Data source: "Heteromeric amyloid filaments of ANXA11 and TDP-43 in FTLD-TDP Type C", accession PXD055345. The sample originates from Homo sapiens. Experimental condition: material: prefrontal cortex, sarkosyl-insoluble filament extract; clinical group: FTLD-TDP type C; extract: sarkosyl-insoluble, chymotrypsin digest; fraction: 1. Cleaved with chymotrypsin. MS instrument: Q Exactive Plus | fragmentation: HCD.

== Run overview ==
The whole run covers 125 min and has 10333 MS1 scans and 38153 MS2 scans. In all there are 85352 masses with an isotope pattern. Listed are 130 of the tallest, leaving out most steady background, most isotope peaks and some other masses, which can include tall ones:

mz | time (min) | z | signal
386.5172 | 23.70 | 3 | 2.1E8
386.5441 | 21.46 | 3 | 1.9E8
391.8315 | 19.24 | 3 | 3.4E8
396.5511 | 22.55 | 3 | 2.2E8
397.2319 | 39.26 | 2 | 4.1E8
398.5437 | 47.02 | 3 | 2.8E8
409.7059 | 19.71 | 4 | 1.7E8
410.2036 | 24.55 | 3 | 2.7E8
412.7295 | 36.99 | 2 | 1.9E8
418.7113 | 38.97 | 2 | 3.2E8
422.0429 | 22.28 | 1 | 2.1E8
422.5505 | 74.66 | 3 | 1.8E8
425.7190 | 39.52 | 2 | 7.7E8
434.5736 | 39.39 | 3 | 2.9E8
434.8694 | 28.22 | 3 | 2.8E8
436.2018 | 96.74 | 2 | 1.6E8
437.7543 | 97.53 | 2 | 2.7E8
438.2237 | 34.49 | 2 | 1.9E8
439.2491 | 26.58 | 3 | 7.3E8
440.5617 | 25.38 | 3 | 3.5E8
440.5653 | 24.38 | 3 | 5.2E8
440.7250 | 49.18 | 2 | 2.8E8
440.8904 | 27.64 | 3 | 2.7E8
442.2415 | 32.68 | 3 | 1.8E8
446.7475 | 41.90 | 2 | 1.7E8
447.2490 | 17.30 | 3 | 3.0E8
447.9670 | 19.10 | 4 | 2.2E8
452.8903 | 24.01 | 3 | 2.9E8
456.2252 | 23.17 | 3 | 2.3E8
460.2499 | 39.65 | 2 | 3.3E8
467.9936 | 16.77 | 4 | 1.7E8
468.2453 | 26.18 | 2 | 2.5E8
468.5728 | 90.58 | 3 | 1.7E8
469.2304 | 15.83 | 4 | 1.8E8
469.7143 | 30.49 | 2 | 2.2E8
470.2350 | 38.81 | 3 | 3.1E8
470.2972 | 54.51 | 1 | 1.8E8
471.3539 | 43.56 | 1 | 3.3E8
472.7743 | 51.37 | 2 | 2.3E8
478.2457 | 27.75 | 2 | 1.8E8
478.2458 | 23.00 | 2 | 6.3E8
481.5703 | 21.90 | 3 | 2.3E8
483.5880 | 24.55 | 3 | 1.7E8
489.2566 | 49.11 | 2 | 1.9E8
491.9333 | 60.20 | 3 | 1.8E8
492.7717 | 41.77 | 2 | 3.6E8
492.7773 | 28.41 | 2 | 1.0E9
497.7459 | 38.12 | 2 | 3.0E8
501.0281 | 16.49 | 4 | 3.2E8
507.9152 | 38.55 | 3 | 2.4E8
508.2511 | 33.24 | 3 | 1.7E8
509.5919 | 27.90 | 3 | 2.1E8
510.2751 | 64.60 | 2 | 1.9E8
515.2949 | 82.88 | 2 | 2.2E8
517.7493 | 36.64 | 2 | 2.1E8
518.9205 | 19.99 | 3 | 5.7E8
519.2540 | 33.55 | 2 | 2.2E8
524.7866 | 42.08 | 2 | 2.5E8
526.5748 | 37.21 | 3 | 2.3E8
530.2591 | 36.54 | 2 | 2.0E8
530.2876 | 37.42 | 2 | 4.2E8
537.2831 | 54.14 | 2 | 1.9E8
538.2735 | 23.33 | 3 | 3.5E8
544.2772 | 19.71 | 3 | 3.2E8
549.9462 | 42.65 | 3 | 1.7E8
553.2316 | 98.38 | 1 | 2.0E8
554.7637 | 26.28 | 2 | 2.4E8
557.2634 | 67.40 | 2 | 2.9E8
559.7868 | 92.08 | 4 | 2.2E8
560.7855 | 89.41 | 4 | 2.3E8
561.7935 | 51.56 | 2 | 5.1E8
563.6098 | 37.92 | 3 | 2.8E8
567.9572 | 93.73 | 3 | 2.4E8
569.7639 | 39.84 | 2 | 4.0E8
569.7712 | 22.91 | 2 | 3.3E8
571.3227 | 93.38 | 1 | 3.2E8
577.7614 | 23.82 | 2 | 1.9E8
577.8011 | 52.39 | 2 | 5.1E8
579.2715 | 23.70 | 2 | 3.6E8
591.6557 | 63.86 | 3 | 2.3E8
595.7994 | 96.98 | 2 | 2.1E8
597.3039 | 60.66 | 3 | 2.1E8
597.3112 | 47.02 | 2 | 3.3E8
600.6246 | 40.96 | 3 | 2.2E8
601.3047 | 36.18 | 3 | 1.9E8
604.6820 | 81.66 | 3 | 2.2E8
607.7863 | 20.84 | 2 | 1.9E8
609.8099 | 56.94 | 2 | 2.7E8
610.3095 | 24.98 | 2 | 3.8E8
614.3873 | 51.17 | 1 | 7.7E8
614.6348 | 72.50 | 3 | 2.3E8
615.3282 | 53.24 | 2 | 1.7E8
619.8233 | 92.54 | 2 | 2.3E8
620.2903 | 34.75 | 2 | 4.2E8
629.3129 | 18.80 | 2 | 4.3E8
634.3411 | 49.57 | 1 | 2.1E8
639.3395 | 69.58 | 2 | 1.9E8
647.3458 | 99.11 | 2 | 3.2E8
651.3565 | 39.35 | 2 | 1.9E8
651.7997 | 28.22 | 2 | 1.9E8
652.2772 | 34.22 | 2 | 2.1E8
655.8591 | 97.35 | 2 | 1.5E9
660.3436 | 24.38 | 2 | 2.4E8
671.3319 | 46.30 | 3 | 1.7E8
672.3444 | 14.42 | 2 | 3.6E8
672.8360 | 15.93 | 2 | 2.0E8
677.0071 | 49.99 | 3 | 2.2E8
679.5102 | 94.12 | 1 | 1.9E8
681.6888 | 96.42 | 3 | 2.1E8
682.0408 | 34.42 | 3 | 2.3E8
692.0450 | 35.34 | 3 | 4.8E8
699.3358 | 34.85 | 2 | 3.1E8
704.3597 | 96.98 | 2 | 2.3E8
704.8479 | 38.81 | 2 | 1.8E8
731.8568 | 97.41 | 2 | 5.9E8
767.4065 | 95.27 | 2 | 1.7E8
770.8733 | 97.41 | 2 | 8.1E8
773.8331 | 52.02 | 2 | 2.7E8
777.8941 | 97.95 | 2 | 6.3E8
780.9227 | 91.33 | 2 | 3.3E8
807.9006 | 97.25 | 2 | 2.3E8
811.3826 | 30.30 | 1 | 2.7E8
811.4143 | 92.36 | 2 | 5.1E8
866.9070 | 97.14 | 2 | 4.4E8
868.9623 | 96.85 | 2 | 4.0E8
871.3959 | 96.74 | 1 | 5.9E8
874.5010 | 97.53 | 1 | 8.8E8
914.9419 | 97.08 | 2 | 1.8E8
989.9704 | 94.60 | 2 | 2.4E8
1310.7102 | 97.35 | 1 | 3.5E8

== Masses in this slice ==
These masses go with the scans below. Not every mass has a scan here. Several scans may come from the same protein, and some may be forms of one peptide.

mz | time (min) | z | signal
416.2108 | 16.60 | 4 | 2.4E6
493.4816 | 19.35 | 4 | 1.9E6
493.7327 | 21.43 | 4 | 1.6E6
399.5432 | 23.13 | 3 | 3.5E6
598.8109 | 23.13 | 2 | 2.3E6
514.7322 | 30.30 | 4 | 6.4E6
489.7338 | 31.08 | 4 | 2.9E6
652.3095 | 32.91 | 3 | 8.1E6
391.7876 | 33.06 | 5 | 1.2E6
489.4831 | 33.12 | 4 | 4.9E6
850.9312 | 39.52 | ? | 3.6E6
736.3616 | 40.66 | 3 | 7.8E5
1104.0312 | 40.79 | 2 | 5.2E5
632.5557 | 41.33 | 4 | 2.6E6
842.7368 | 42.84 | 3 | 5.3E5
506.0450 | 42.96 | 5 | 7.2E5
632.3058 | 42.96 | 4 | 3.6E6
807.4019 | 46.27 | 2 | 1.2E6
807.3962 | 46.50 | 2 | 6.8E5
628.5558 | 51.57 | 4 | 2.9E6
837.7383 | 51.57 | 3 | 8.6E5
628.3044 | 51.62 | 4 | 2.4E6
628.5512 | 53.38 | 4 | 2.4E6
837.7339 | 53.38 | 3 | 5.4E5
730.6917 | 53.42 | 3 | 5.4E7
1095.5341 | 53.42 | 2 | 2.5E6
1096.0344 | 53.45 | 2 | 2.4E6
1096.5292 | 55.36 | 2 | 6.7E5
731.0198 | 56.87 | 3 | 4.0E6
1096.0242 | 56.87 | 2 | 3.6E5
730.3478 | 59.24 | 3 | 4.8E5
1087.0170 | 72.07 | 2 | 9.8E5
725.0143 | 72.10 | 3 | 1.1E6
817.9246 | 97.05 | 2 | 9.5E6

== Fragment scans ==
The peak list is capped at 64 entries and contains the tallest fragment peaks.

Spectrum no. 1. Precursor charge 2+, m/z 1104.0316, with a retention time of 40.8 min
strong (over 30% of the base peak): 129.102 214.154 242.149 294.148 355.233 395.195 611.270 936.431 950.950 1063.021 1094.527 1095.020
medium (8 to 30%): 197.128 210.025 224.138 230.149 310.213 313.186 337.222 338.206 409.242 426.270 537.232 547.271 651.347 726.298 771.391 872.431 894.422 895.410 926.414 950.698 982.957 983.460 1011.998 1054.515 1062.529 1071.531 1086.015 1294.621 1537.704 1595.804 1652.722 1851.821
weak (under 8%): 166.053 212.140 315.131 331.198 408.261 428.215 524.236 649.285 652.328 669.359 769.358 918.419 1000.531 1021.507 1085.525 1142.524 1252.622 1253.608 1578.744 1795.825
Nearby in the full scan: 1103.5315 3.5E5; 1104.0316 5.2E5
First choice: QLIAQDNETEKPIDSETKM(ox) selected as M+1
Certainty: 0.99
Other possibilities: n/a
Matched peaks: {"y1": 166.053, "a2": 214.154, "b2-H2O": 224.138, "y2-CH4SO": 230.149, "b2": 242.149, "y2": 294.148, "int. IAQ": 313.186, "int. AQD": 315.131, "y3-CH4SO": 331.198, "b3-H2O": 337.222, "b3-NH3": 338.206, "b3": 355.233, "y3": 395.195, "b4-H2O": 408.261, "b4-NH3": 409.242, "b4": 426.270, "int. IAQD": 428.215, "y4": 524.236, "y5-CH4SO": 547.271, "y5": 611.270, "b6-H2O": 651.347, "b6-NH3": 652.328, "b6": 669.359, "y6": 726.298, "y13²⁺": 769.358, "y8-CH4SO": 872.431, "b8-H2O": 894.422, "b8-NH3": 895.410, "y8-H2O": 918.419, "y16²⁺": 926.414, "y8": 936.431, "y17²⁺": 982.957, "y17²⁺ M+1": 983.460, "y9-CH4SO": 1000.531, "b18-H2O²⁺": 1011.998, "prec-CH4SO²⁺": 1071.531, "prec-H2O²⁺": 1094.527, "prec-NH3²⁺": 1095.020, "b10": 1142.524, "b11-H2O": 1252.622, "b11-NH3": 1253.608, "y11": 1294.621, "y13": 1537.704, "y14": 1652.722, "y16": 1851.821}

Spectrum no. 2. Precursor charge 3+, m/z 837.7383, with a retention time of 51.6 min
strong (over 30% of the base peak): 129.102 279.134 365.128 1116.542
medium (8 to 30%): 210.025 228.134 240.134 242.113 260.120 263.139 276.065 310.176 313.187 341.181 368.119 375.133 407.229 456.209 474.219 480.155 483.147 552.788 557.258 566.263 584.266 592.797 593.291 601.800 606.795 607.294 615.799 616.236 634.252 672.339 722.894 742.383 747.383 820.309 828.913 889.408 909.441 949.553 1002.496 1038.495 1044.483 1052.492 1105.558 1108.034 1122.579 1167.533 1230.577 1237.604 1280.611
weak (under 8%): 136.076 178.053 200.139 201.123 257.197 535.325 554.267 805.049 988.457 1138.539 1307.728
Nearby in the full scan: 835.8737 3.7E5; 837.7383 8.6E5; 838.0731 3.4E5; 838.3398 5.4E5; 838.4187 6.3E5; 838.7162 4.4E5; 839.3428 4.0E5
First choice: KNRDVEMGNSVIEENEMKKPY selected as M+1
Certainty: 0.99
Other possibilities: n/a
Matched peaks: {"imm. Y": 136.076, "int. KK": 257.197, "y2": 279.134, "int. NEM": 375.133, "y3": 407.229, "y4": 535.325, "b10-H2O²⁺": 557.258, "b10²⁺": 566.263, "y9²⁺": 584.266, "b11-H2O²⁺": 606.795, "b11-NH3²⁺": 607.294, "b11²⁺": 615.799, "b12²⁺": 672.339, "b6": 742.383, "y7": 909.441, "b17²⁺": 988.457, "y8": 1038.495, "b9": 1044.483, "b18²⁺": 1052.492, "b19-NH3²⁺": 1108.034, "b19²⁺": 1116.542, "y9": 1167.533, "b11": 1230.577, "y10": 1280.611}

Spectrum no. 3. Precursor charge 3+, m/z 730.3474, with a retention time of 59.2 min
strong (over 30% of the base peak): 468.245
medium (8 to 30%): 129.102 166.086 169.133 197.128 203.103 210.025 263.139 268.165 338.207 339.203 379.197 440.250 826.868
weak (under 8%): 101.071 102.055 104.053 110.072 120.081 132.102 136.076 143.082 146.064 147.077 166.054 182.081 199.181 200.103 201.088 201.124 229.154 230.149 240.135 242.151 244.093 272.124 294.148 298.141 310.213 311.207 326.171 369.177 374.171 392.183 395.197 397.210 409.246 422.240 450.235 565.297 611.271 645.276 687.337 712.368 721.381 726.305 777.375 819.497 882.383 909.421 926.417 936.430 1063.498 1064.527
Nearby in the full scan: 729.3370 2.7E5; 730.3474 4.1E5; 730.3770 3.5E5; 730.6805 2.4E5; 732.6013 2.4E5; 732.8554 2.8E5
First choice: (pyro)-QLIAQDNETEKPIDSETKM(ox)
Certainty: 0.99
Other possibilities: n/a
Matched peaks: {"imm. Q": 101.071, "imm. E": 102.055, "imm. M": 104.053, "y1": 166.054, "a2": 197.128, "y2-CH4SO": 230.149, "y2": 294.148, "a3": 310.213, "b3": 338.207, "y3": 395.197, "b4": 409.246, "y5": 611.271, "y6": 726.305, "y14²⁺": 826.868, "y15-NH3²⁺": 882.383, "y16²⁺": 926.417, "y8": 936.430, "y9": 1064.527}

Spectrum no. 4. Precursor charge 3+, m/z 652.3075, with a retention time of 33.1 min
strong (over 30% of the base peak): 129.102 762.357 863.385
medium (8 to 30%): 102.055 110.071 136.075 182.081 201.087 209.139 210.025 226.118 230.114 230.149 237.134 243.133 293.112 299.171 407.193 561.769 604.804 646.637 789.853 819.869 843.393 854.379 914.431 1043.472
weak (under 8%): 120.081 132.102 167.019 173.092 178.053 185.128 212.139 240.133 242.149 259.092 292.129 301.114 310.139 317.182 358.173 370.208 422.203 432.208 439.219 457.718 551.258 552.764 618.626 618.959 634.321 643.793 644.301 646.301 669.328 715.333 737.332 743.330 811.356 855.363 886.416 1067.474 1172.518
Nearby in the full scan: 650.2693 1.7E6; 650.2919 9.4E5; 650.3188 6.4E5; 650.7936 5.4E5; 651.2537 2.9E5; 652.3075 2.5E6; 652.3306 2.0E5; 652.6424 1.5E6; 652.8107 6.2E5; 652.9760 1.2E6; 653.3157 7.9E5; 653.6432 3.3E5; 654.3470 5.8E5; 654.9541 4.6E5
First choice: TKSN(deam)GEEPKMGGRMERF
Certainty: 0.90
Other possibilities: n/a
Matched peaks: {"imm. E": 102.055, "imm. F": 120.081, "b2-H2O": 212.139, "y3²⁺": 226.118, "b2": 230.149, "b3-H2O": 299.171, "b3": 317.182, "b4": 432.208, "y10²⁺": 604.804, "y16³⁺": 618.626, "y16³⁺ M+1": 618.959, "prec-H2O³⁺": 646.301, "prec-NH3³⁺": 646.637, "y11²⁺": 669.328, "y13²⁺": 762.357, "y14-NH3²⁺": 811.356, "y14²⁺": 819.869, "y15-H2O²⁺": 854.379, "y15²⁺": 863.385, "b16-H2O²⁺": 886.416}

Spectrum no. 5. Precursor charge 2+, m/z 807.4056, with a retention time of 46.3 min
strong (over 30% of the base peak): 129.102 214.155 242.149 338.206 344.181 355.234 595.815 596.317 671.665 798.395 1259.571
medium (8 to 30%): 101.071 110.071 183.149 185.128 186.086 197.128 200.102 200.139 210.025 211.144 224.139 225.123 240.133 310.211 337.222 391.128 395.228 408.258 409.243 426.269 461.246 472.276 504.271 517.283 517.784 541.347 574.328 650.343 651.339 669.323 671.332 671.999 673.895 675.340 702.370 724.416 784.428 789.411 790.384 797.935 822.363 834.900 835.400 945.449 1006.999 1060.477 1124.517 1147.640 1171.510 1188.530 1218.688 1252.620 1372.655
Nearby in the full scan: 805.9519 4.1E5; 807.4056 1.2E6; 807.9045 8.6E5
First choice: QLIAQDNETEKPID
Certainty: 0.99
Other possibilities: n/a
Matched peaks: {"a1": 101.071, "int. PI-CO": 183.149, "int. IA": 185.128, "int. AQ": 200.102, "int. PI": 211.144, "a2": 214.155, "b2-H2O": 224.139, "b2-NH3": 225.123, "b2": 242.149, "b3-H2O": 337.222, "b3-NH3": 338.206, "y3": 344.181, "b3": 355.234, "b4-H2O": 408.258, "b4-NH3": 409.243, "b4": 426.269, "y4": 472.276, "b6-H2O": 651.339, "b12-H2O²⁺": 675.340, "y6": 702.370, "prec-H2O²⁺": 798.395, "y8": 945.449, "y9": 1060.477, "b10-H2O": 1124.517, "y10-NH3": 1171.510, "y10": 1188.530, "b11-H2O": 1252.620, "y11": 1259.571, "y12": 1372.655}

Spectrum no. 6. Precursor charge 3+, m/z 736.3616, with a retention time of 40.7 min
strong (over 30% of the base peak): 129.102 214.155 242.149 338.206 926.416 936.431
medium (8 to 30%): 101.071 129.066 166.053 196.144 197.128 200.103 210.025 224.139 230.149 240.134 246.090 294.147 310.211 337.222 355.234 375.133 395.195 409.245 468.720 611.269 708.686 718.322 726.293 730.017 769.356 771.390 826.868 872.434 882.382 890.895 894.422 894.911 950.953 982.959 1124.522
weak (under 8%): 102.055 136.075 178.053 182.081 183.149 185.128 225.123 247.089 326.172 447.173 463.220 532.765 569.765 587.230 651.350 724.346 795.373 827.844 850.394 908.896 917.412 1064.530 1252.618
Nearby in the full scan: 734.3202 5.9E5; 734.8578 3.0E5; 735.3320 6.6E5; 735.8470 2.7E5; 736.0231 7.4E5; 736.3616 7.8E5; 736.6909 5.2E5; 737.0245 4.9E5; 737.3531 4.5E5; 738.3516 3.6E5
First choice: QLIAQDNETEKPIDSETKM(ox) selected as M+1
Certainty: 0.90
Other possibilities: n/a
Matched peaks: {"a1": 101.071, "imm. E": 102.055, "y1": 166.053, "int. IA": 185.128, "int. AQ": 200.103, "a2": 214.155, "b2-H2O": 224.139, "b2-NH3": 225.123, "y2-CH4SO": 230.149, "b2": 242.149, "y2": 294.147, "int. PID": 326.172, "b3-H2O": 337.222, "b3-NH3": 338.206, "b3": 355.234, "y3": 395.195, "b4-NH3": 409.245, "y8²⁺": 468.720, "y9²⁺": 532.765, "y5": 611.269, "b6-H2O": 651.350, "y6": 726.293, "prec-H2O³⁺": 730.017, "y13²⁺": 769.356, "y14²⁺": 826.868, "y8-CH4SO": 872.434, "y15-NH3²⁺": 882.382, "y15²⁺": 890.895, "b8-H2O": 894.422, "y16-H2O²⁺": 917.412, "y16²⁺": 926.416, "y8": 936.431, "y17-CH4SO²⁺": 950.953, "y17²⁺": 982.959, "y9": 1064.530, "b10-H2O": 1124.522, "b11-H2O": 1252.618}

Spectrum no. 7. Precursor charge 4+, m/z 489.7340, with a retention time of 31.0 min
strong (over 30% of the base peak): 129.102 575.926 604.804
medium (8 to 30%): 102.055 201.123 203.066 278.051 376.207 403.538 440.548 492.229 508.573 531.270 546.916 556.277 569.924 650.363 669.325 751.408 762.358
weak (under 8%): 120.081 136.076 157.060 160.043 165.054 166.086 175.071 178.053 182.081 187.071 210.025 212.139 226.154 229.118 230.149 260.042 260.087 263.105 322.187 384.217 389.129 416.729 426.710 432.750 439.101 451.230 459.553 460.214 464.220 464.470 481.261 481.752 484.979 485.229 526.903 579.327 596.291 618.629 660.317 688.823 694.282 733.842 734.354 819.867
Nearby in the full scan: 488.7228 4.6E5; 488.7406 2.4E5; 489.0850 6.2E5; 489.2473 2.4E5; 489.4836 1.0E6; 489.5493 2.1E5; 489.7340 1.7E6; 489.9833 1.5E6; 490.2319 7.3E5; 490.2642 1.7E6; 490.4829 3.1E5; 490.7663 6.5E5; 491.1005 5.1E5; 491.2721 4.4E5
First choice: TKSN(deam)GEEPKMGGRMERF selected as M+1
Certainty: 0.90
Other possibilities: n/a
Matched peaks: {"imm. E": 102.055, "imm. F": 120.081, "y1": 166.086, "int. SN(deam)-CO": 175.071, "int. GE": 187.071, "int. SN(deam)": 203.066, "b2-H2O": 212.139, "int. PK": 226.154, "b2": 230.149, "int. SN(deam)G": 260.087, "y2": 322.187, "int. SN(deam)GE": 389.129, "y10³⁺": 403.538, "y7²⁺": 426.710, "y3": 451.230, "y16⁴⁺": 464.220, "y16⁴⁺ M+1": 464.470, "prec-H2O⁴⁺": 484.979, "prec-NH3⁴⁺": 485.229, "y8²⁺": 492.229, "y13³⁺": 508.573, "y14³⁺": 546.916, "y9²⁺": 556.277, "y15³⁺": 575.926, "y10-NH3²⁺": 596.291, "y10²⁺": 604.804, "y16³⁺": 618.629, "y11-H2O²⁺": 660.317, "y11²⁺": 669.325, "y12²⁺": 733.842, "y13²⁺": 762.358, "y14²⁺": 819.867}

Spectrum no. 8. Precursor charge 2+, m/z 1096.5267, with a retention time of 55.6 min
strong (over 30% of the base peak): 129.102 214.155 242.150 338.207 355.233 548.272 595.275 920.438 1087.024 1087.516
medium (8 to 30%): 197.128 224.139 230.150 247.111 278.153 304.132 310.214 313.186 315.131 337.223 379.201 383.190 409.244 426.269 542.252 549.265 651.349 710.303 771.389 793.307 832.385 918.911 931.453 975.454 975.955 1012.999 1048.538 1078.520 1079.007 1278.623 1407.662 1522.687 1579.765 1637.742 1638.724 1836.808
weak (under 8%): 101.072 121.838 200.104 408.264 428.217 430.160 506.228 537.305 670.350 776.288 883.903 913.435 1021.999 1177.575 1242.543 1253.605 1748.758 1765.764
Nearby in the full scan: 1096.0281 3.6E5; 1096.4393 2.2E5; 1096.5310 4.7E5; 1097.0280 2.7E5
First choice: QLIAQDN(deam)ETEKPIDSETKM selected as M+1
Certainty: 0.90
Other possibilities: n/a
Matched peaks: {"a1": 101.072, "int. AQ": 200.104, "a2": 214.155, "b2-H2O": 224.139, "int. TK": 230.150, "b2": 242.150, "y2": 278.153, "int. IAQ": 313.186, "int. AQD": 315.131, "b3-H2O": 337.223, "b3-NH3": 338.207, "b3": 355.233, "y3": 379.201, "b4-H2O": 408.264, "b4-NH3": 409.244, "b4": 426.269, "int. IAQD": 428.217, "b5-NH3": 537.305, "y5": 595.275, "b6-H2O": 651.349, "y6": 710.303, "y16²⁺": 918.911, "y8": 920.438, "y17²⁺": 975.454, "y17²⁺ M+1": 975.955, "y9": 1048.538, "prec-H2O²⁺": 1087.024, "prec-NH3²⁺": 1087.516, "y10": 1177.575, "b11-H2O": 1253.605, "y11": 1278.623, "y12": 1407.662, "y13": 1522.687, "y15-NH3": 1748.758, "y15": 1765.764, "y16": 1836.808}

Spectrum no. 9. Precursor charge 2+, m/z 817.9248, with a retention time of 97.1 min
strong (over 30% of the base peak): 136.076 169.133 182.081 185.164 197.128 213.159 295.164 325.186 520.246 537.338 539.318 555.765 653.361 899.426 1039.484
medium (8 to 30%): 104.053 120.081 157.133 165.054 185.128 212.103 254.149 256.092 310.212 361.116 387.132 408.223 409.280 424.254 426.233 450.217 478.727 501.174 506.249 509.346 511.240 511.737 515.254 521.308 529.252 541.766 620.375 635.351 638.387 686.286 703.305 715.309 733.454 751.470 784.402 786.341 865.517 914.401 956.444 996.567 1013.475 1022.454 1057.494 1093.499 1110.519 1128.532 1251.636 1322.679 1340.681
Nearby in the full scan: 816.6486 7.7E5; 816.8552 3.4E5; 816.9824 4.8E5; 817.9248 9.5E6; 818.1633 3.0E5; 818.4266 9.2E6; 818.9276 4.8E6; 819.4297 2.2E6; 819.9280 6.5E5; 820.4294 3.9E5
First choice: VLPVGATINMDGTALY
Certainty: 0.99
Other possibilities: n/a
Matched peaks: {"imm. M": 104.053, "imm. Y": 136.076, "y1": 182.081, "a2": 185.164, "b2": 213.159, "int. PVG": 254.149, "y2": 295.164, "b3": 310.212, "int. PVGA": 325.186, "int. NMD": 361.116, "b4": 409.280, "int. PVGAT": 426.233, "a6": 509.346, "b6": 537.338, "int. PVGATI": 539.318, "b7-H2O": 620.375, "b7": 638.387, "b8-H2O": 733.454, "b8": 751.470, "b9": 865.517, "b13-H2O": 1251.636, "b14-H2O": 1322.679, "b14": 1340.681}

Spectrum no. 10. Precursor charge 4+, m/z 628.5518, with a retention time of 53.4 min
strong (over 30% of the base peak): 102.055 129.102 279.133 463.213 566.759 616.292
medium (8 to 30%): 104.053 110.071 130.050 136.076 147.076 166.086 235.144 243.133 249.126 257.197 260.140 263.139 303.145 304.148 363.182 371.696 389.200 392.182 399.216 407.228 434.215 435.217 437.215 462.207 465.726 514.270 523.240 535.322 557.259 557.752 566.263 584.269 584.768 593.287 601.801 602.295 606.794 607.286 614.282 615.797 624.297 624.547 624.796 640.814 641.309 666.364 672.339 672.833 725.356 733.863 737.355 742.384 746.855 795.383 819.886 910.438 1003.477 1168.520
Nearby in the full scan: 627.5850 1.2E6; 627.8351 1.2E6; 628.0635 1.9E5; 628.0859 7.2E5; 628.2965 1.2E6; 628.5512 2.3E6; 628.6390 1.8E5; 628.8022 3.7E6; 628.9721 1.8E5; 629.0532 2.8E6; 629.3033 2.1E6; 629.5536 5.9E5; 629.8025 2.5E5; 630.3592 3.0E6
First choice: KNRDVEMGN(deam)SVIEENEMKKPY
Certainty: 0.95
Other possibilities: n/a
Matched peaks: {"imm. E": 102.055, "imm. M": 104.053, "imm. Y": 136.076, "int. IE": 243.133, "b4-NH3²⁺": 249.126, "int. KK": 257.197, "y2": 279.133, "b6-NH3²⁺": 363.182, "b6²⁺": 371.696, "y6-H2O²⁺": 389.200, "y3": 407.228, "b7²⁺": 437.215, "b8²⁺": 465.726, "b4": 514.270, "b9²⁺": 523.240, "y4": 535.322, "b10-H2O²⁺": 557.752, "b10²⁺": 566.759, "y9²⁺": 584.269, "b11-H2O²⁺": 607.286, "b11²⁺": 616.292, "prec-NH3⁴⁺": 624.297, "prec-NH3⁴⁺ M+1": 624.547, "prec-NH3⁴⁺ M+2": 624.796, "y10²⁺": 640.814, "y5": 666.364, "b12²⁺": 672.833, "b6-NH3": 725.356, "y12²⁺": 733.863, "b13²⁺": 737.355, "b6": 742.384, "y14²⁺": 819.886}

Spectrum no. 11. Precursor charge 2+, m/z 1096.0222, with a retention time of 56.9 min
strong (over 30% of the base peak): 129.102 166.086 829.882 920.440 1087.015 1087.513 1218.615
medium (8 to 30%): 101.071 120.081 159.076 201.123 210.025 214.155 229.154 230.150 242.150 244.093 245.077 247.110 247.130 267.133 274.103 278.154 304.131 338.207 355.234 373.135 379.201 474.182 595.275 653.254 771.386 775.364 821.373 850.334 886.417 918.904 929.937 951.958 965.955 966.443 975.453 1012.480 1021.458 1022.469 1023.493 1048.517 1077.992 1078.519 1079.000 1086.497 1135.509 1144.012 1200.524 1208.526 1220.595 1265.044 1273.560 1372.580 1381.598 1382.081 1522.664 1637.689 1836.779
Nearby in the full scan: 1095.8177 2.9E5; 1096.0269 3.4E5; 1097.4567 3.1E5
First choice: QLIAQDN(deam)ETEKPIDSETKM
Certainty: 0.75
Other possibilities: QLIAQ(deam)DNETEKPIDSETKM [0.20]
The peaks do not settle the modification site.
Matched peaks (best match): {"a1": 101.071, "a2": 214.155, "b2": 242.150, "y2": 278.154, "b3-NH3": 338.207, "b3": 355.234, "y3": 379.201, "y5": 595.275, "y16²⁺": 918.904, "y8": 920.440, "y17-H2O²⁺": 966.443, "y17²⁺": 975.453, "y18-NH3²⁺": 1023.493, "prec-H2O²⁺": 1087.015, "prec-NH3²⁺": 1087.513}

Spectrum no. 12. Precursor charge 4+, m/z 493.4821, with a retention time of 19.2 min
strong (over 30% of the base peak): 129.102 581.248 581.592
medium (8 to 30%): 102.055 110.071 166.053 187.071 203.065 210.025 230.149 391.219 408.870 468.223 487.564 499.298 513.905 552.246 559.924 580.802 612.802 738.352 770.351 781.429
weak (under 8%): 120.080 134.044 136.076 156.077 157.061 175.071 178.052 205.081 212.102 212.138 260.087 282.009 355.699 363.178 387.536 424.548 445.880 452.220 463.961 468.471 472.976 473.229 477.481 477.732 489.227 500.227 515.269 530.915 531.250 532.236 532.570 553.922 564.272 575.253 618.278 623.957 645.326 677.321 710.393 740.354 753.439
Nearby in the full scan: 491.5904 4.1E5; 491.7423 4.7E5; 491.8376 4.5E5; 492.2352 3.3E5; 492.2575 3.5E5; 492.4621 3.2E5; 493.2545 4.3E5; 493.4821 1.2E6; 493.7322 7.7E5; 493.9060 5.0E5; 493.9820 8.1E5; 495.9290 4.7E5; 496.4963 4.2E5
Compared with scan 4, this peptide measures about 16.00 Da heavier. The peaks in common include that scan's b2. Moved by the same mass, divided by the ion's charge: scan 4's y10²⁺ to 612.802, y11²⁺ to 677.321, y13²⁺ to 770.351, y16³⁺ to 623.957.
First choice: TKSN(deam)GEEPKM(ox)GGRMERF
Certainty: 0.55
Other possibilities: TKSN(deam)GEEPKMGGRM(ox)ERF [0.40]
The peaks do not settle the modification site.
Matched peaks (best match): {"imm. E": 102.055, "imm. F": 120.080, "b2-H2O": 212.138, "b2": 230.149, "int. SN(deam)G": 260.087, "y10³⁺": 408.870, "prec-CH4SO⁴⁺": 477.481, "b9-H2O²⁺": 477.732, "b5": 489.227, "y8²⁺": 500.227, "y13³⁺": 513.905, "y14³⁺": 552.246, "y9²⁺": 564.272, "y10-CH4SO²⁺": 580.802, "y10²⁺": 612.802, "b6": 618.278, "y16³⁺": 623.957, "y11-CH4SO²⁺": 645.326, "y11²⁺": 677.321, "y13-CH4SO²⁺": 738.352, "y13²⁺": 770.351}

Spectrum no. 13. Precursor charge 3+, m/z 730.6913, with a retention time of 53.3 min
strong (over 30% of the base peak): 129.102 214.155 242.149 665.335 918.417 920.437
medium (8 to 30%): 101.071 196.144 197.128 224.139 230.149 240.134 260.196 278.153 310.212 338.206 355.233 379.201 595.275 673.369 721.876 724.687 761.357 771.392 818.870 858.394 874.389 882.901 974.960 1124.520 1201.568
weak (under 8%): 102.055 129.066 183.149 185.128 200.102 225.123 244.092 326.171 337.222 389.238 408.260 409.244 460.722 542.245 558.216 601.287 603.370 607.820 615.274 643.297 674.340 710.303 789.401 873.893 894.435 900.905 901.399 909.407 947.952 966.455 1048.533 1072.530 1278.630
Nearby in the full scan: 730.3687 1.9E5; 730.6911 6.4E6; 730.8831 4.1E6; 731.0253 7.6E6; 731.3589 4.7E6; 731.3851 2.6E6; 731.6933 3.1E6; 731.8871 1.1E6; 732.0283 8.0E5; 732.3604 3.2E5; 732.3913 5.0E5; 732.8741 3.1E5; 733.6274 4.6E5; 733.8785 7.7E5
Compared with scan 5, the neutral mass is about 576.26 Da heavier. Shared peaks include scan 5's b2 and b3. Moved by the same mass: that scan's y3 to 920.437 (y8 here), y4 to 1048.533 (y9 here), y6 to 1278.630 (y11 here).
First choice: QLIAQDNETEKPIDSETKM
Certainty: 0.99
Other possibilities: n/a
Matched peaks: {"a1": 101.071, "imm. E": 102.055, "int. IA": 185.128, "int. AQ": 200.102, "a2": 214.155, "b2-H2O": 224.139, "b2-NH3": 225.123, "int. TK": 230.149, "b2": 242.149, "int. QD": 244.092, "y2": 278.153, "int. PID": 326.171, "b3-H2O": 337.222, "b3-NH3": 338.206, "b3": 355.233, "y3": 379.201, "b4-H2O": 408.260, "b4-NH3": 409.244, "y8²⁺": 460.722, "int. PIDSE": 542.245, "y5": 595.275, "int. PIDSET": 643.297, "y6": 710.303, "prec-H2O³⁺": 724.687, "y13²⁺": 761.357, "y14²⁺": 818.870, "y15-H2O²⁺": 873.893, "y15-NH3²⁺": 874.389, "y15²⁺": 882.901, "b8-H2O": 894.435, "y16-H2O²⁺": 909.407, "y16²⁺": 918.417, "y8": 920.437, "b17-H2O²⁺": 947.952, "y17-NH3²⁺": 966.455, "y17²⁺": 974.960, "y9": 1048.533, "b10-H2O": 1124.520, "y11": 1278.630}
Probably mixed in: DLRDDKDTIEKL (2+), giving y2 260.196, y3 389.238, y5 603.370, b5 615.274, b7 858.394, b9 1072.530, b10 1201.568

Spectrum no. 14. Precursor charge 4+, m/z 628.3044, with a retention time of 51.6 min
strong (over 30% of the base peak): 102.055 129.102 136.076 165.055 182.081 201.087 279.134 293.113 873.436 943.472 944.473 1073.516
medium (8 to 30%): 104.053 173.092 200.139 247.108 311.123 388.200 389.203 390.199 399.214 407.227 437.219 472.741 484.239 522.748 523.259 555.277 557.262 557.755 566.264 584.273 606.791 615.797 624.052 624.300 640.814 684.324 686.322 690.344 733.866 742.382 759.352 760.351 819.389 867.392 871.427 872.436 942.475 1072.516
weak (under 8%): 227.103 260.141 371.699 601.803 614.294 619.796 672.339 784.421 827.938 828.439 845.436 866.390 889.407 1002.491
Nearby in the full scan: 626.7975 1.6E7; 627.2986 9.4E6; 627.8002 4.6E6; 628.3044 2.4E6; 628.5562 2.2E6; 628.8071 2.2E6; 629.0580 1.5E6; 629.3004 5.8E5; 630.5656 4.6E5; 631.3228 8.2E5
Compared with scan 10, the neutral mass is about 0.99 Da lighter. Recurring here: that scan's b6, b6²⁺, b7²⁺, y2, y3, y9²⁺, y10²⁺ and y12²⁺. Moved by the same mass, divided by the ion's charge: scan 10's b9²⁺ to 522.748, b10²⁺ to 566.264, b11²⁺ to 615.797, b12²⁺ to 672.339, y14²⁺ to 819.389.
First choice: KNRDVEMGNSVIEENEMKKPY
Certainty: 0.90
Other possibilities: n/a
Matched peaks: {"imm. E": 102.055, "imm. M": 104.053, "imm. Y": 136.076, "y1": 182.081, "int. MK": 260.141, "y2": 279.134, "b6²⁺": 371.699, "y6-H2O²⁺": 389.203, "y3-NH3": 390.199, "y3": 407.227, "b7²⁺": 437.219, "b9²⁺": 522.748, "b10-H2O²⁺": 557.262, "b10-NH3²⁺": 557.755, "b10²⁺": 566.264, "y9²⁺": 584.273, "b11-H2O²⁺": 606.791, "b11²⁺": 615.797, "prec-NH3⁴⁺": 624.052, "prec-NH3⁴⁺ M+1": 624.300, "y10²⁺": 640.814, "b12²⁺": 672.339, "y11²⁺": 690.344, "y12²⁺": 733.866, "b6": 742.382, "y14²⁺": 819.389, "b7": 873.436}

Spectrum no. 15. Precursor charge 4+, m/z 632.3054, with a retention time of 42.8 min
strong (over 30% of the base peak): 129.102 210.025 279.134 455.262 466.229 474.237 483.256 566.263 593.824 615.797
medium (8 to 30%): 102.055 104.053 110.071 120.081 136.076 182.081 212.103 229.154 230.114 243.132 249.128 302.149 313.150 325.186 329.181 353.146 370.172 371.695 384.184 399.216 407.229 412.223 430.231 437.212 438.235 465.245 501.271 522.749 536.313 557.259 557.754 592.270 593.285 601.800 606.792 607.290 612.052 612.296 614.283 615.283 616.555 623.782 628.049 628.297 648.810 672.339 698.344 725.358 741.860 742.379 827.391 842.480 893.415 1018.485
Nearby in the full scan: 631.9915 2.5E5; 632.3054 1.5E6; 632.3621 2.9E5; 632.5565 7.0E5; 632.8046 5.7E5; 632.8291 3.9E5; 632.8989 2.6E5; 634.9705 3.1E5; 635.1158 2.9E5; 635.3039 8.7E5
Relative to scan 14, the neutral mass is about 16.00 Da heavier. Shared peaks include scan 14's b7²⁺, b9²⁺, b10²⁺, b11²⁺, b12²⁺, y1, y2 and y3. Moved by the same mass, divided by the ion's charge: scan 14's y9²⁺ to 592.270, y10²⁺ to 648.810, y11²⁺ to 698.344, y12²⁺ to 741.860, y14²⁺ to 827.391.
First choice: KNRDVEMGNSVIEENEM(ox)KKPY
Certainty: 0.90
Other possibilities: n/a
Matched peaks: {"imm. E": 102.055, "imm. M": 104.053, "imm. Y": 136.076, "y1": 182.081, "b4-NH3²⁺": 249.128, "y2": 279.134, "b6²⁺": 371.695, "y3": 407.229, "b7²⁺": 437.212, "b9²⁺": 522.749, "b10-H2O²⁺": 557.259, "b10-NH3²⁺": 557.754, "b10²⁺": 566.263, "y9²⁺": 592.270, "b11-H2O²⁺": 606.792, "b11-NH3²⁺": 607.290, "b11²⁺": 615.797, "prec-NH3⁴⁺": 628.049, "prec-NH3⁴⁺ M+1": 628.297, "y10²⁺": 648.810, "b12²⁺": 672.339, "y11²⁺": 698.344, "b6-NH3": 725.358, "y12²⁺": 741.860, "b6": 742.379, "y14²⁺": 827.391}

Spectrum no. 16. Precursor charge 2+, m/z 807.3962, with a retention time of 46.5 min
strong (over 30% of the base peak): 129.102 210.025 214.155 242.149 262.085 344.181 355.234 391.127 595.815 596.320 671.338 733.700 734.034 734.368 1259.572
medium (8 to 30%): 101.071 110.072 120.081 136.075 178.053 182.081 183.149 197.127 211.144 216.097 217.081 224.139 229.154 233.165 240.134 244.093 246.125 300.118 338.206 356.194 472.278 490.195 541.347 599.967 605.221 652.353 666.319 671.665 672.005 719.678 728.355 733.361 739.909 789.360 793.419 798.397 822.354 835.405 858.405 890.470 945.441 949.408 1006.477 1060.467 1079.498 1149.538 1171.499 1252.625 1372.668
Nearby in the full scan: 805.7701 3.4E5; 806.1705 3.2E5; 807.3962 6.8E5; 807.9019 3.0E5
Same precursor as scan 5 and at about the same time. The peaks in common include scan 5's b2, b3, y3, y4, y8, y9, y11 and y12.
First choice: QLIAQDNETEKPID
Certainty: 0.85
Other possibilities: something else [0.15]
Matched peaks: {"a1": 101.071, "a2": 214.155, "b2-H2O": 224.139, "b2": 242.149, "b3-NH3": 338.206, "y3": 344.181, "b3": 355.234, "y4": 472.278, "y13-H2O²⁺": 734.368, "prec-H2O²⁺": 798.397, "y8": 945.441, "y9": 1060.467, "y10-NH3": 1171.499, "b11-H2O": 1252.625, "y11": 1259.572, "y12": 1372.668}

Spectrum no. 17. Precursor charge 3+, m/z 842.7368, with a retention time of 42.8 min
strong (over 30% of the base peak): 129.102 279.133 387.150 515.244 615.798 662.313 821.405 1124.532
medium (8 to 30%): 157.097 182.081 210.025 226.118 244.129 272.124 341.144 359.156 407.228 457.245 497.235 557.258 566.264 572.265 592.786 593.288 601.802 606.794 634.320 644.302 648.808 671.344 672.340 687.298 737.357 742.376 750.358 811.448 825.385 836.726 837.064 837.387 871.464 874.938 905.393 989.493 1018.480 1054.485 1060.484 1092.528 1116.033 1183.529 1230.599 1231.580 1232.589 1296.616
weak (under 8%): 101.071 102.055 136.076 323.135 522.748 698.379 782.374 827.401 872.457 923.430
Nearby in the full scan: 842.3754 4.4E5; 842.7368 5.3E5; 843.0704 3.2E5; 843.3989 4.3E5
Same neutral mass as scan 15, in a different charge state and at about the same time. Shared peaks include that scan's b9²⁺, b10²⁺, b11²⁺, b12²⁺, y1, y2, y3 and y10²⁺.
First choice: KNRDVEMGNSVIEENEM(ox)KKPY
Certainty: 0.99
Other possibilities: n/a
Matched peaks: {"imm. E": 102.055, "imm. Y": 136.076, "y1": 182.081, "b2-NH3": 226.118, "y2": 279.133, "y3": 407.228, "b9²⁺": 522.748, "b10-H2O²⁺": 557.258, "b10²⁺": 566.264, "b11-H2O²⁺": 606.794, "b11²⁺": 615.798, "y10²⁺": 648.808, "b12²⁺": 672.340, "b6": 742.376, "prec-CH4SO³⁺": 821.405, "prec-H2O³⁺": 836.726, "prec-NH3³⁺": 837.064, "y8": 1054.485, "b18²⁺": 1060.484, "b19-NH3²⁺": 1116.033, "b19²⁺": 1124.532, "y9": 1183.529, "b11": 1230.599, "y10": 1296.616}

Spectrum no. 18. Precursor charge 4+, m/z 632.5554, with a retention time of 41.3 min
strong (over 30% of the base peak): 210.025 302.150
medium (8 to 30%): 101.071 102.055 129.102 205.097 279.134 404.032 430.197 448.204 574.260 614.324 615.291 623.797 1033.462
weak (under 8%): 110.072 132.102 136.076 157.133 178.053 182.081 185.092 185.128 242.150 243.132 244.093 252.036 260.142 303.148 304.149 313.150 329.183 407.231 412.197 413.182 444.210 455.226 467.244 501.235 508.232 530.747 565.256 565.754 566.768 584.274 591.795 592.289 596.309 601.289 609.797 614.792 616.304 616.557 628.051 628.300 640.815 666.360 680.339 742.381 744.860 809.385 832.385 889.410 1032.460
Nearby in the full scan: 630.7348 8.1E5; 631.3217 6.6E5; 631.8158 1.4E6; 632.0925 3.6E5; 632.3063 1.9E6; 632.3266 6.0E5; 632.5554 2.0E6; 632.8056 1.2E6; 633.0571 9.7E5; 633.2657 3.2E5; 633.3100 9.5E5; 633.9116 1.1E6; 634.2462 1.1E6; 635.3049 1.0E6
First choice: KNRDVEM(ox)GNSVIEENEMKKPY selected as M+1
Certainty: 0.99
Other possibilities: n/a
Matched peaks: {"imm. E": 102.055, "imm. Y": 136.076, "y1": 182.081, "y2": 279.134, "y3": 407.231, "y7²⁺": 455.226, "b9²⁺": 530.747, "b10-H2O²⁺": 565.256, "b10-NH3²⁺": 565.754, "b10²⁺": 574.260, "y9²⁺": 584.274, "b5-NH3": 596.309, "b11-H2O²⁺": 614.792, "b11-NH3²⁺": 615.291, "prec-CH4SO⁴⁺": 616.304, "prec-CH4SO⁴⁺ M+1": 616.557, "b11²⁺": 623.797, "prec-NH3⁴⁺": 628.051, "prec-NH3⁴⁺ M+1": 628.300, "y10²⁺": 640.815, "y5": 666.360, "b12²⁺": 680.339, "b6": 742.381, "b13²⁺": 744.860, "b14²⁺": 809.385, "b7": 889.410}

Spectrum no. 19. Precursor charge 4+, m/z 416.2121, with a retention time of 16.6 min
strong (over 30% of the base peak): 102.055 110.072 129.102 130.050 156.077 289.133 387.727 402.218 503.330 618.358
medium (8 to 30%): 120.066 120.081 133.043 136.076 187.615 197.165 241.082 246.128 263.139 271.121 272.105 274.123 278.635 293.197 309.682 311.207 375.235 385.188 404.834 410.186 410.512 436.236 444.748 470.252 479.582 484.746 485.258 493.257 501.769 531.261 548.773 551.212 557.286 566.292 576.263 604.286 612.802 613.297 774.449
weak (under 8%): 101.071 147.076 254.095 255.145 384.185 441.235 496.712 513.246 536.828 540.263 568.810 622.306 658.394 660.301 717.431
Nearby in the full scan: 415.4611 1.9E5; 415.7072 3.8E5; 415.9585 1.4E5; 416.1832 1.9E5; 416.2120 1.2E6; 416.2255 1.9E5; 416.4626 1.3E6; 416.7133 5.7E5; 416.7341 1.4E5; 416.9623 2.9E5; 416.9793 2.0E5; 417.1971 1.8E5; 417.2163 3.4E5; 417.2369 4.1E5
First choice: KC(cam)LEENNGVDKRVT
Certainty: 0.55
Other possibilities: KC(cam)IEENNGVDKRIS [0.40]
Another sequence also explains some of the peaks.
Matched peaks (best match): {"y1-H2O": 102.055, "y1": 120.066, "imm. C(cam)": 133.043, "int. C(cam)L-CO": 246.128, "b2-H2O": 271.121, "b2-NH3": 272.105, "int. C(cam)L": 274.123, "b2": 289.133, "y5²⁺": 309.682, "y3": 375.235, "b3-NH3": 385.188, "y7²⁺": 387.727, "b3": 402.218, "y8-NH3²⁺": 436.236, "y8²⁺": 444.748, "y9-NH3²⁺": 493.257, "y9²⁺": 501.769, "y4": 503.330, "b4-H2O": 513.246, "b4": 531.261, "y10-H2O²⁺": 557.286, "y10²⁺": 566.292, "y5": 618.358, "y11-NH3²⁺": 622.306, "b5": 660.301, "y6": 717.431, "y7": 774.449}

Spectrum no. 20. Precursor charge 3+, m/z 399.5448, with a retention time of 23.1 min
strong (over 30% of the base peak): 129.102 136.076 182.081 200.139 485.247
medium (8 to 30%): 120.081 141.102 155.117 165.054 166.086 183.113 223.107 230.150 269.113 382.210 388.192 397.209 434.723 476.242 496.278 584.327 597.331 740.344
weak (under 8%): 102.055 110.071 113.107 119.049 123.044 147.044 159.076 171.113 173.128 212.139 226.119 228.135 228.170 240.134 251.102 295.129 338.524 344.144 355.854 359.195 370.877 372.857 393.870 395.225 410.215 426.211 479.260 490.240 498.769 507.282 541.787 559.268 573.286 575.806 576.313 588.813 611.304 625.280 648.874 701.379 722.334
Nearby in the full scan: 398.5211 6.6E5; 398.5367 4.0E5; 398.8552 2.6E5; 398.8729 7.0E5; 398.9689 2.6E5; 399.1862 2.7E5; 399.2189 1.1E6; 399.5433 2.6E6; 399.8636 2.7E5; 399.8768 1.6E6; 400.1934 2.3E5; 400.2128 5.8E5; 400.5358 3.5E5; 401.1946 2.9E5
First choice: NITKEDVKSY
Certainty: 0.99
Other possibilities: n/a
Matched peaks: {"imm. E": 102.055, "imm. Y": 136.076, "y1": 182.081, "a2": 200.139, "int. TK-H2O": 212.139, "b2": 228.135, "int. VK": 228.170, "int. TK": 230.150, "y2-H2O": 251.102, "y2": 269.113, "int. EDV": 344.144, "int. TKE": 359.195, "prec-NH3³⁺": 393.870, "y3": 397.209, "y7-NH3²⁺": 426.211, "y7²⁺": 434.723, "y8-H2O²⁺": 476.242, "y8²⁺": 485.247, "y4": 496.278, "y9²⁺": 541.787, "y5": 611.304, "y6-H2O": 722.334, "y6": 740.344}

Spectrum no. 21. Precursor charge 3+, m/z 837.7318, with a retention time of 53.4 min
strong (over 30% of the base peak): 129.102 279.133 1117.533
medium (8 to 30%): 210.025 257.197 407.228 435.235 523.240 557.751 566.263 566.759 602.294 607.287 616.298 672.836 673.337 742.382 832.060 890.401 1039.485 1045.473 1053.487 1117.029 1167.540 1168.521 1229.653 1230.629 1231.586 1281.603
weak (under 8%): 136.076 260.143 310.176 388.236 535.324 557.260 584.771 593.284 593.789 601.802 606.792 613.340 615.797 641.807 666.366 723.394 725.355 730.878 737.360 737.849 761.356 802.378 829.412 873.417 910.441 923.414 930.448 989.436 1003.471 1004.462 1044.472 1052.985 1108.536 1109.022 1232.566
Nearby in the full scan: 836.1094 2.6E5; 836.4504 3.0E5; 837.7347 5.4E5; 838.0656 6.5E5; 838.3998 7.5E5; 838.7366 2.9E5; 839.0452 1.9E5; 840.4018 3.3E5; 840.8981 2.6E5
The same neutral mass as scan 10, in a different charge state and at about the same time. Recurring here: scan 10's b10²⁺, b11²⁺, b12²⁺, b13²⁺, y2, y3, y4 and y5.
First choice: KNRDVEMGN(deam)SVIEENEMKKPY
Certainty: 0.90
Other possibilities: KNRDVEMGNSVIEEN(deam)EMKKPY [0.05]
The peaks do not settle the modification site.
Matched peaks (best match): {"imm. Y": 136.076, "int. KK": 257.197, "int. MK": 260.143, "y2": 279.133, "int. MKK": 388.236, "y3": 407.228, "b9²⁺": 523.240, "y4": 535.324, "b10-H2O²⁺": 557.751, "b10²⁺": 566.759, "b11-H2O²⁺": 607.287, "b5": 613.340, "b11²⁺": 616.298, "y5": 666.366, "b12²⁺": 672.836, "b12²⁺ M+1": 673.337, "b6-NH3": 725.355, "b13²⁺": 737.360, "b6": 742.382, "prec-NH3³⁺": 832.060, "b7": 873.417, "b16²⁺": 923.414, "b8": 930.448, "b18-NH3²⁺": 1044.472, "b9": 1045.473, "b18²⁺": 1052.985, "b18²⁺ M+1": 1053.487, "b19-NH3²⁺": 1108.536, "b19²⁺": 1117.029, "y9": 1167.540, "b11": 1231.586}

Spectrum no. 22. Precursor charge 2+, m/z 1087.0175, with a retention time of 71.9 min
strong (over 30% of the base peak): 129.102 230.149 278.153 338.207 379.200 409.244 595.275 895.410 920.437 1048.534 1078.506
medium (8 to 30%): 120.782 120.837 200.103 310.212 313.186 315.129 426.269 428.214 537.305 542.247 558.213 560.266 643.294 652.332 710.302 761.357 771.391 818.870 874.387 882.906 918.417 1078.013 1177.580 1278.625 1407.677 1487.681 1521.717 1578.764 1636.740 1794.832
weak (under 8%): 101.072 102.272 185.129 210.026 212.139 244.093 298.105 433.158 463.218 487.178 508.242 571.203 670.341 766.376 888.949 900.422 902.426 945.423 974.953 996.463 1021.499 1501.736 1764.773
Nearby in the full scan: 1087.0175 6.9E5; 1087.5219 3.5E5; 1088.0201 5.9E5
Against scan 3, this peptide measures about 16.00 Da lighter. Recurring here: that scan's b3 and b4. Shifted by that mass: scan 3's y2 to 278.153, y3 to 379.200, y5 to 595.275, y6 to 710.302, y8 to 920.437.
First choice: (pyro)-QLIAQDNETEKPIDSETKM
Certainty: 0.99
Other possibilities: n/a
Matched peaks: {"imm. Q": 101.072, "int. IA": 185.129, "int. AQ": 200.103, "int. TK-H2O": 212.139, "int. TK": 230.149, "int. QD": 244.093, "y2": 278.153, "a3": 310.212, "int. IAQ": 313.186, "int. AQD": 315.129, "b3": 338.207, "y3": 379.200, "b4": 409.244, "int. LIAQ": 426.269, "int. IAQD": 428.214, "int. DSET": 433.158, "int. QDNE": 487.178, "y4": 508.242, "b5": 537.305, "int. PIDSE": 542.247, "y5": 595.275, "int. PIDSET": 643.294, "b6": 652.332, "y6": 710.302, "y13²⁺": 761.357, "b7": 766.376, "y14²⁺": 818.870, "y15-NH3²⁺": 874.387, "y15²⁺": 882.906, "b8": 895.410, "y8-H2O": 902.426, "y16²⁺": 918.417, "y8": 920.437, "y17²⁺": 974.953, "b9": 996.463, "y9": 1048.534, "prec-H2O²⁺": 1078.013, "prec-NH3²⁺": 1078.506, "y10": 1177.580, "y11": 1278.625, "y12": 1407.677, "y13": 1521.717, "b14": 1578.764, "y14": 1636.740, "b16": 1794.832}

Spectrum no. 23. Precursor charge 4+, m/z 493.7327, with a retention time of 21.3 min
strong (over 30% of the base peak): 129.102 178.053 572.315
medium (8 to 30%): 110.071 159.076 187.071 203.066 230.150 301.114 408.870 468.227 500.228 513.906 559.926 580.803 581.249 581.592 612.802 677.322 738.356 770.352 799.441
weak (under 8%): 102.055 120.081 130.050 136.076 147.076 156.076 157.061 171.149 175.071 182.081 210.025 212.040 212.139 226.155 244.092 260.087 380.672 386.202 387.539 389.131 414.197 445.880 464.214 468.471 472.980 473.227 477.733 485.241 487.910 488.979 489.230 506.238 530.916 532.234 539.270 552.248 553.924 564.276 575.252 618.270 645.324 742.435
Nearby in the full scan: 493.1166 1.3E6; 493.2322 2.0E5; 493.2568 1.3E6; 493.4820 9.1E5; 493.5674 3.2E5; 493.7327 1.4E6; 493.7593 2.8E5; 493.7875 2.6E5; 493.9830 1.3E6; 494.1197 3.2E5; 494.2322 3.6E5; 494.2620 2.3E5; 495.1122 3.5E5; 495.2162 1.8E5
First choice: TKSN(deam)GEEPKMGGRM(ox)ERF selected as M+1
Certainty: 0.90
Other possibilities: n/a
Matched peaks: {"imm. E": 102.055, "imm. F": 120.081, "b2-H2O": 212.139, "b2": 230.150, "int. SN(deam)G": 260.087, "int. SN(deam)GE": 389.131, "y10³⁺": 408.870, "b4-H2O": 414.197, "y8-CH4SO²⁺": 468.227, "b9-H2O²⁺": 477.733, "prec-H2O⁴⁺": 488.979, "b5": 489.230, "y8²⁺": 500.228, "y13³⁺": 513.906, "y9²⁺": 564.276, "y10-CH4SO²⁺": 580.803, "y10²⁺": 612.802, "b6": 618.270, "y11-CH4SO²⁺": 645.324, "y11²⁺": 677.322, "y13-CH4SO²⁺": 738.356, "y13²⁺": 770.352}

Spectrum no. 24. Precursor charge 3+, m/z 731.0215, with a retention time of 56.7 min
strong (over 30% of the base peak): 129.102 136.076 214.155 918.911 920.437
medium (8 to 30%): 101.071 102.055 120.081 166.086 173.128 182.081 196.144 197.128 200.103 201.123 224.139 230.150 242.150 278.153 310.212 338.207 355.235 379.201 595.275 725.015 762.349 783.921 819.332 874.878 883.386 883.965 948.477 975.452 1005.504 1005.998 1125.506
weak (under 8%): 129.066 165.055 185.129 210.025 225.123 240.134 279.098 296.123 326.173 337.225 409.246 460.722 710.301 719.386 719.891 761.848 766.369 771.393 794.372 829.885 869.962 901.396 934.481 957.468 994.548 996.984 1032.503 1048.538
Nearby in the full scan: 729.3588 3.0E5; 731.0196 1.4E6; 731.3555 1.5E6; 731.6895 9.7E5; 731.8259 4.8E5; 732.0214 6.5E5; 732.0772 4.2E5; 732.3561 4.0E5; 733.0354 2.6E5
Against scan 13, this peptide measures about 0.99 Da heavier. Recurring here: that scan's b3, y2, y3, y5, y6, y8, y8²⁺ and y9. Moved by the same mass, divided by the ion's charge: that scan's y13²⁺ to 761.848, y15²⁺ to 883.386, y16²⁺ to 918.911, y17²⁺ to 975.452.
First choice: QLIAQDN(deam)ETEKPIDSETKM
Certainty: 0.90
Other possibilities: n/a
Matched peaks: {"a1": 101.071, "imm. E": 102.055, "int. IA": 185.129, "int. AQ": 200.103, "a2": 214.155, "b2-H2O": 224.139, "b2-NH3": 225.123, "int. TK": 230.150, "b2": 242.150, "y2": 278.153, "int. PID": 326.173, "b3-H2O": 337.225, "b3-NH3": 338.207, "b3": 355.235, "y3": 379.201, "b4-NH3": 409.246, "y8²⁺": 460.722, "y5": 595.275, "y6": 710.301, "prec-H2O³⁺": 725.015, "y13²⁺": 761.848, "y13²⁺ M+1": 762.349, "b7-H2O": 766.369, "y15-NH3²⁺": 874.878, "y15²⁺": 883.386, "y16²⁺": 918.911, "y8": 920.437, "y17²⁺": 975.452, "y9": 1048.538, "b10-H2O": 1125.506}

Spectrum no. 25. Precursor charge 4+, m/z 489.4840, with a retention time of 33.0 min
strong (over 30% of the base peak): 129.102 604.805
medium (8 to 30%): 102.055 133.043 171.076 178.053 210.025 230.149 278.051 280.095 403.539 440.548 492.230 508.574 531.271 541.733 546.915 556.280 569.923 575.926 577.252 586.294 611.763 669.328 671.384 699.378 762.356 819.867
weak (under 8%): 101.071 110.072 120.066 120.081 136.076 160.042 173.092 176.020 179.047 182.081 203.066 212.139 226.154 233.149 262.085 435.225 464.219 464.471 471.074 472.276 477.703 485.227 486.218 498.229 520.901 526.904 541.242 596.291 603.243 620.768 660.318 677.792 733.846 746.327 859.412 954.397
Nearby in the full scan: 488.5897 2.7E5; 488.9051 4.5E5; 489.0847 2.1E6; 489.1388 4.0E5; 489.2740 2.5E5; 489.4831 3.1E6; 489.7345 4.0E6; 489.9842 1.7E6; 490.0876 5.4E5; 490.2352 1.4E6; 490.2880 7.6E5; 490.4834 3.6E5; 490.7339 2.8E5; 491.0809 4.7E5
The same neutral mass as scan 4, in a different charge state and at about the same time. The peaks in common include scan 4's b2, y10²⁺, y11²⁺, y13²⁺ and y14²⁺.
First choice: TKSN(deam)GEEPKMGGRMERF
Certainty: 0.90
Other possibilities: TKSNGEEPKMGGRMERF selected as M+1 [0.05]
Either deamidation, or the instrument picked a heavier isotope.
Matched peaks (best match): {"imm. E": 102.055, "imm. F": 120.081, "b2-H2O": 212.139, "b2": 230.149, "y10³⁺": 403.539, "y16⁴⁺": 464.219, "y16⁴⁺ M+1": 464.471, "prec-NH3⁴⁺": 485.227, "y8²⁺": 492.230, "y13³⁺": 508.574, "y14³⁺": 546.915, "y9²⁺": 556.280, "y15³⁺": 575.926, "y10-NH3²⁺": 596.291, "y10²⁺": 604.805, "y11-H2O²⁺": 660.318, "y11²⁺": 669.328, "y12²⁺": 733.846, "y13²⁺": 762.356, "y14²⁺": 819.867}

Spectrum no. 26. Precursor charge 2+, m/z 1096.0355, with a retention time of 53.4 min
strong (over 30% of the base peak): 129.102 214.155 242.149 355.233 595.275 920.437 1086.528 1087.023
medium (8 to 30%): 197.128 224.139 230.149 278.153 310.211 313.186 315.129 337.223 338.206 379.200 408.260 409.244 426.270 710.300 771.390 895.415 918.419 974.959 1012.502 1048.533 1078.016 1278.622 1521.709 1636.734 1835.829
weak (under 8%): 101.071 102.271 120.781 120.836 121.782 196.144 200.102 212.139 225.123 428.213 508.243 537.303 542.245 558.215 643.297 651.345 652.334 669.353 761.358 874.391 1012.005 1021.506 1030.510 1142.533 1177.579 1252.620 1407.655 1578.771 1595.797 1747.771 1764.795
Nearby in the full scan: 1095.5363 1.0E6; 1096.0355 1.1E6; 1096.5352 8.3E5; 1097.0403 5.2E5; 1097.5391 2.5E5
First choice: QLIAQDNETEKPIDSETKM selected as M+1
Certainty: 0.99
Other possibilities: n/a
Matched peaks: {"a1": 101.071, "int. AQ": 200.102, "int. TK-H2O": 212.139, "a2": 214.155, "b2-H2O": 224.139, "b2-NH3": 225.123, "int. TK": 230.149, "b2": 242.149, "y2": 278.153, "int. IAQ": 313.186, "int. AQD": 315.129, "b3-H2O": 337.223, "b3-NH3": 338.206, "b3": 355.233, "y3": 379.200, "b4-H2O": 408.260, "b4-NH3": 409.244, "b4": 426.270, "int. IAQD": 428.213, "y4": 508.243, "b5-NH3": 537.303, "int. PIDSE": 542.245, "y5": 595.275, "b6-H2O": 651.345, "b6-NH3": 652.334, "b6": 669.353, "y6": 710.300, "y13²⁺": 761.358, "y15-NH3²⁺": 874.391, "b8-NH3": 895.415, "y16²⁺": 918.419, "y8": 920.437, "y17²⁺": 974.959, "b18-H2O²⁺": 1012.005, "b18-NH3²⁺": 1012.502, "y9": 1048.533, "prec-H2O²⁺": 1086.528, "prec-NH3²⁺": 1087.023, "b10": 1142.533, "y10": 1177.579, "b11-H2O": 1252.620, "y11": 1278.622, "y12": 1407.655, "y13": 1521.709, "b14-NH3": 1578.771, "b14": 1595.797, "y14": 1636.734, "y15-NH3": 1747.771, "y15": 1764.795, "y16": 1835.829}

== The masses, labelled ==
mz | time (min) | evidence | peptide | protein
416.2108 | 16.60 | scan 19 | KC(cam)LEENNGVDKRVT (uncertain) | SLC1A3, if the peptide is right
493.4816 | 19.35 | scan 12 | TKSN(deam)GEEPKM(ox)GGRMERF (site uncertain) | SLC1A3
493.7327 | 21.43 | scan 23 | TKSN(deam)GEEPKMGGRM(ox)ERF selected as M+1 | SLC1A3
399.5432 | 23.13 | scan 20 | NITKEDVKSY | SLC1A3
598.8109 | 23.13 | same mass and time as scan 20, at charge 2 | NITKEDVKSY | SLC1A3
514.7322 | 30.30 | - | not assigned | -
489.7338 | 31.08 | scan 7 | TKSN(deam)GEEPKMGGRMERF selected as M+1 | SLC1A3
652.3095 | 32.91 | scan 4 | TKSN(deam)GEEPKMGGRMERF | SLC1A3
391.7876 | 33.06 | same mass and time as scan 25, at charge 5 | TKSN(deam)GEEPKMGGRMERF | SLC1A3
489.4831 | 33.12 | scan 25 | TKSN(deam)GEEPKMGGRMERF | SLC1A3
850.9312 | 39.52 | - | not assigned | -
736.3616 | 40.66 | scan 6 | QLIAQDNETEKPIDSETKM(ox) selected as M+1 | SLC1A3
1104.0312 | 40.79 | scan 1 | QLIAQDNETEKPIDSETKM(ox) selected as M+1 | SLC1A3
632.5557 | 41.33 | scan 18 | KNRDVEM(ox)GNSVIEENEMKKPY selected as M+1 | SLC1A3
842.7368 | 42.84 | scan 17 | KNRDVEMGNSVIEENEM(ox)KKPY | SLC1A3
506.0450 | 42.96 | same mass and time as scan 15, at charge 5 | KNRDVEMGNSVIEENEM(ox)KKPY | SLC1A3
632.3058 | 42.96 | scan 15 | KNRDVEMGNSVIEENEM(ox)KKPY | SLC1A3
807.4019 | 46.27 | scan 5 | QLIAQDNETEKPID | SLC1A3
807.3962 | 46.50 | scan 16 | QLIAQDNETEKPID | SLC1A3
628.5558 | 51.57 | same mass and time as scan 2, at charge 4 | KNRDVEMGNSVIEENEMKKPY selected as M+1 | SLC1A3
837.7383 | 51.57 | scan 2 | KNRDVEMGNSVIEENEMKKPY selected as M+1 | SLC1A3
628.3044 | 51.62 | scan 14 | KNRDVEMGNSVIEENEMKKPY | SLC1A3
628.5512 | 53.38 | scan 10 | KNRDVEMGN(deam)SVIEENEMKKPY | SLC1A3
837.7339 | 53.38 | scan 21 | KNRDVEMGN(deam)SVIEENEMKKPY (site uncertain) | SLC1A3
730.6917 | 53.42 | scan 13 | QLIAQDNETEKPIDSETKM | SLC1A3
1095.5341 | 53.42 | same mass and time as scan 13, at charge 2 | QLIAQDNETEKPIDSETKM | SLC1A3
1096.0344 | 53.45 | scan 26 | QLIAQDNETEKPIDSETKM selected as M+1 | SLC1A3
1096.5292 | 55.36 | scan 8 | QLIAQDN(deam)ETEKPIDSETKM selected as M+1 | SLC1A3
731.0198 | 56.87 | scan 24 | QLIAQDN(deam)ETEKPIDSETKM | SLC1A3
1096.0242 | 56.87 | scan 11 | QLIAQDN(deam)ETEKPIDSETKM (site uncertain) | SLC1A3
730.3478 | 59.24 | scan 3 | (pyro)-QLIAQDNETEKPIDSETKM(ox) | SLC1A3
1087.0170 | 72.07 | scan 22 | (pyro)-QLIAQDNETEKPIDSETKM | SLC1A3
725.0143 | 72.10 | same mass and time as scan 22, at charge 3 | (pyro)-QLIAQDNETEKPIDSETKM | SLC1A3
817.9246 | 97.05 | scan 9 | VLPVGATINMDGTALY | SLC1A3 (or a close relative)

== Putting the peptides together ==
- Scans 1, 2, 3, 4, 5, 6, 7, 8, 9, 10, 11, 12, 13, 14, 15, 16, 17, 18, 20, 21, 22, 23, 24, 25 and 26: 6 peptides of Excitatory amino acid transporter 1 (SLC1A3, P43003). These scans cover residues 2-18, 35-44, 390-405 and 503-542 of its 542 residues. 1 of the peptides could also come from a close relative. Scan 19 may belong here too.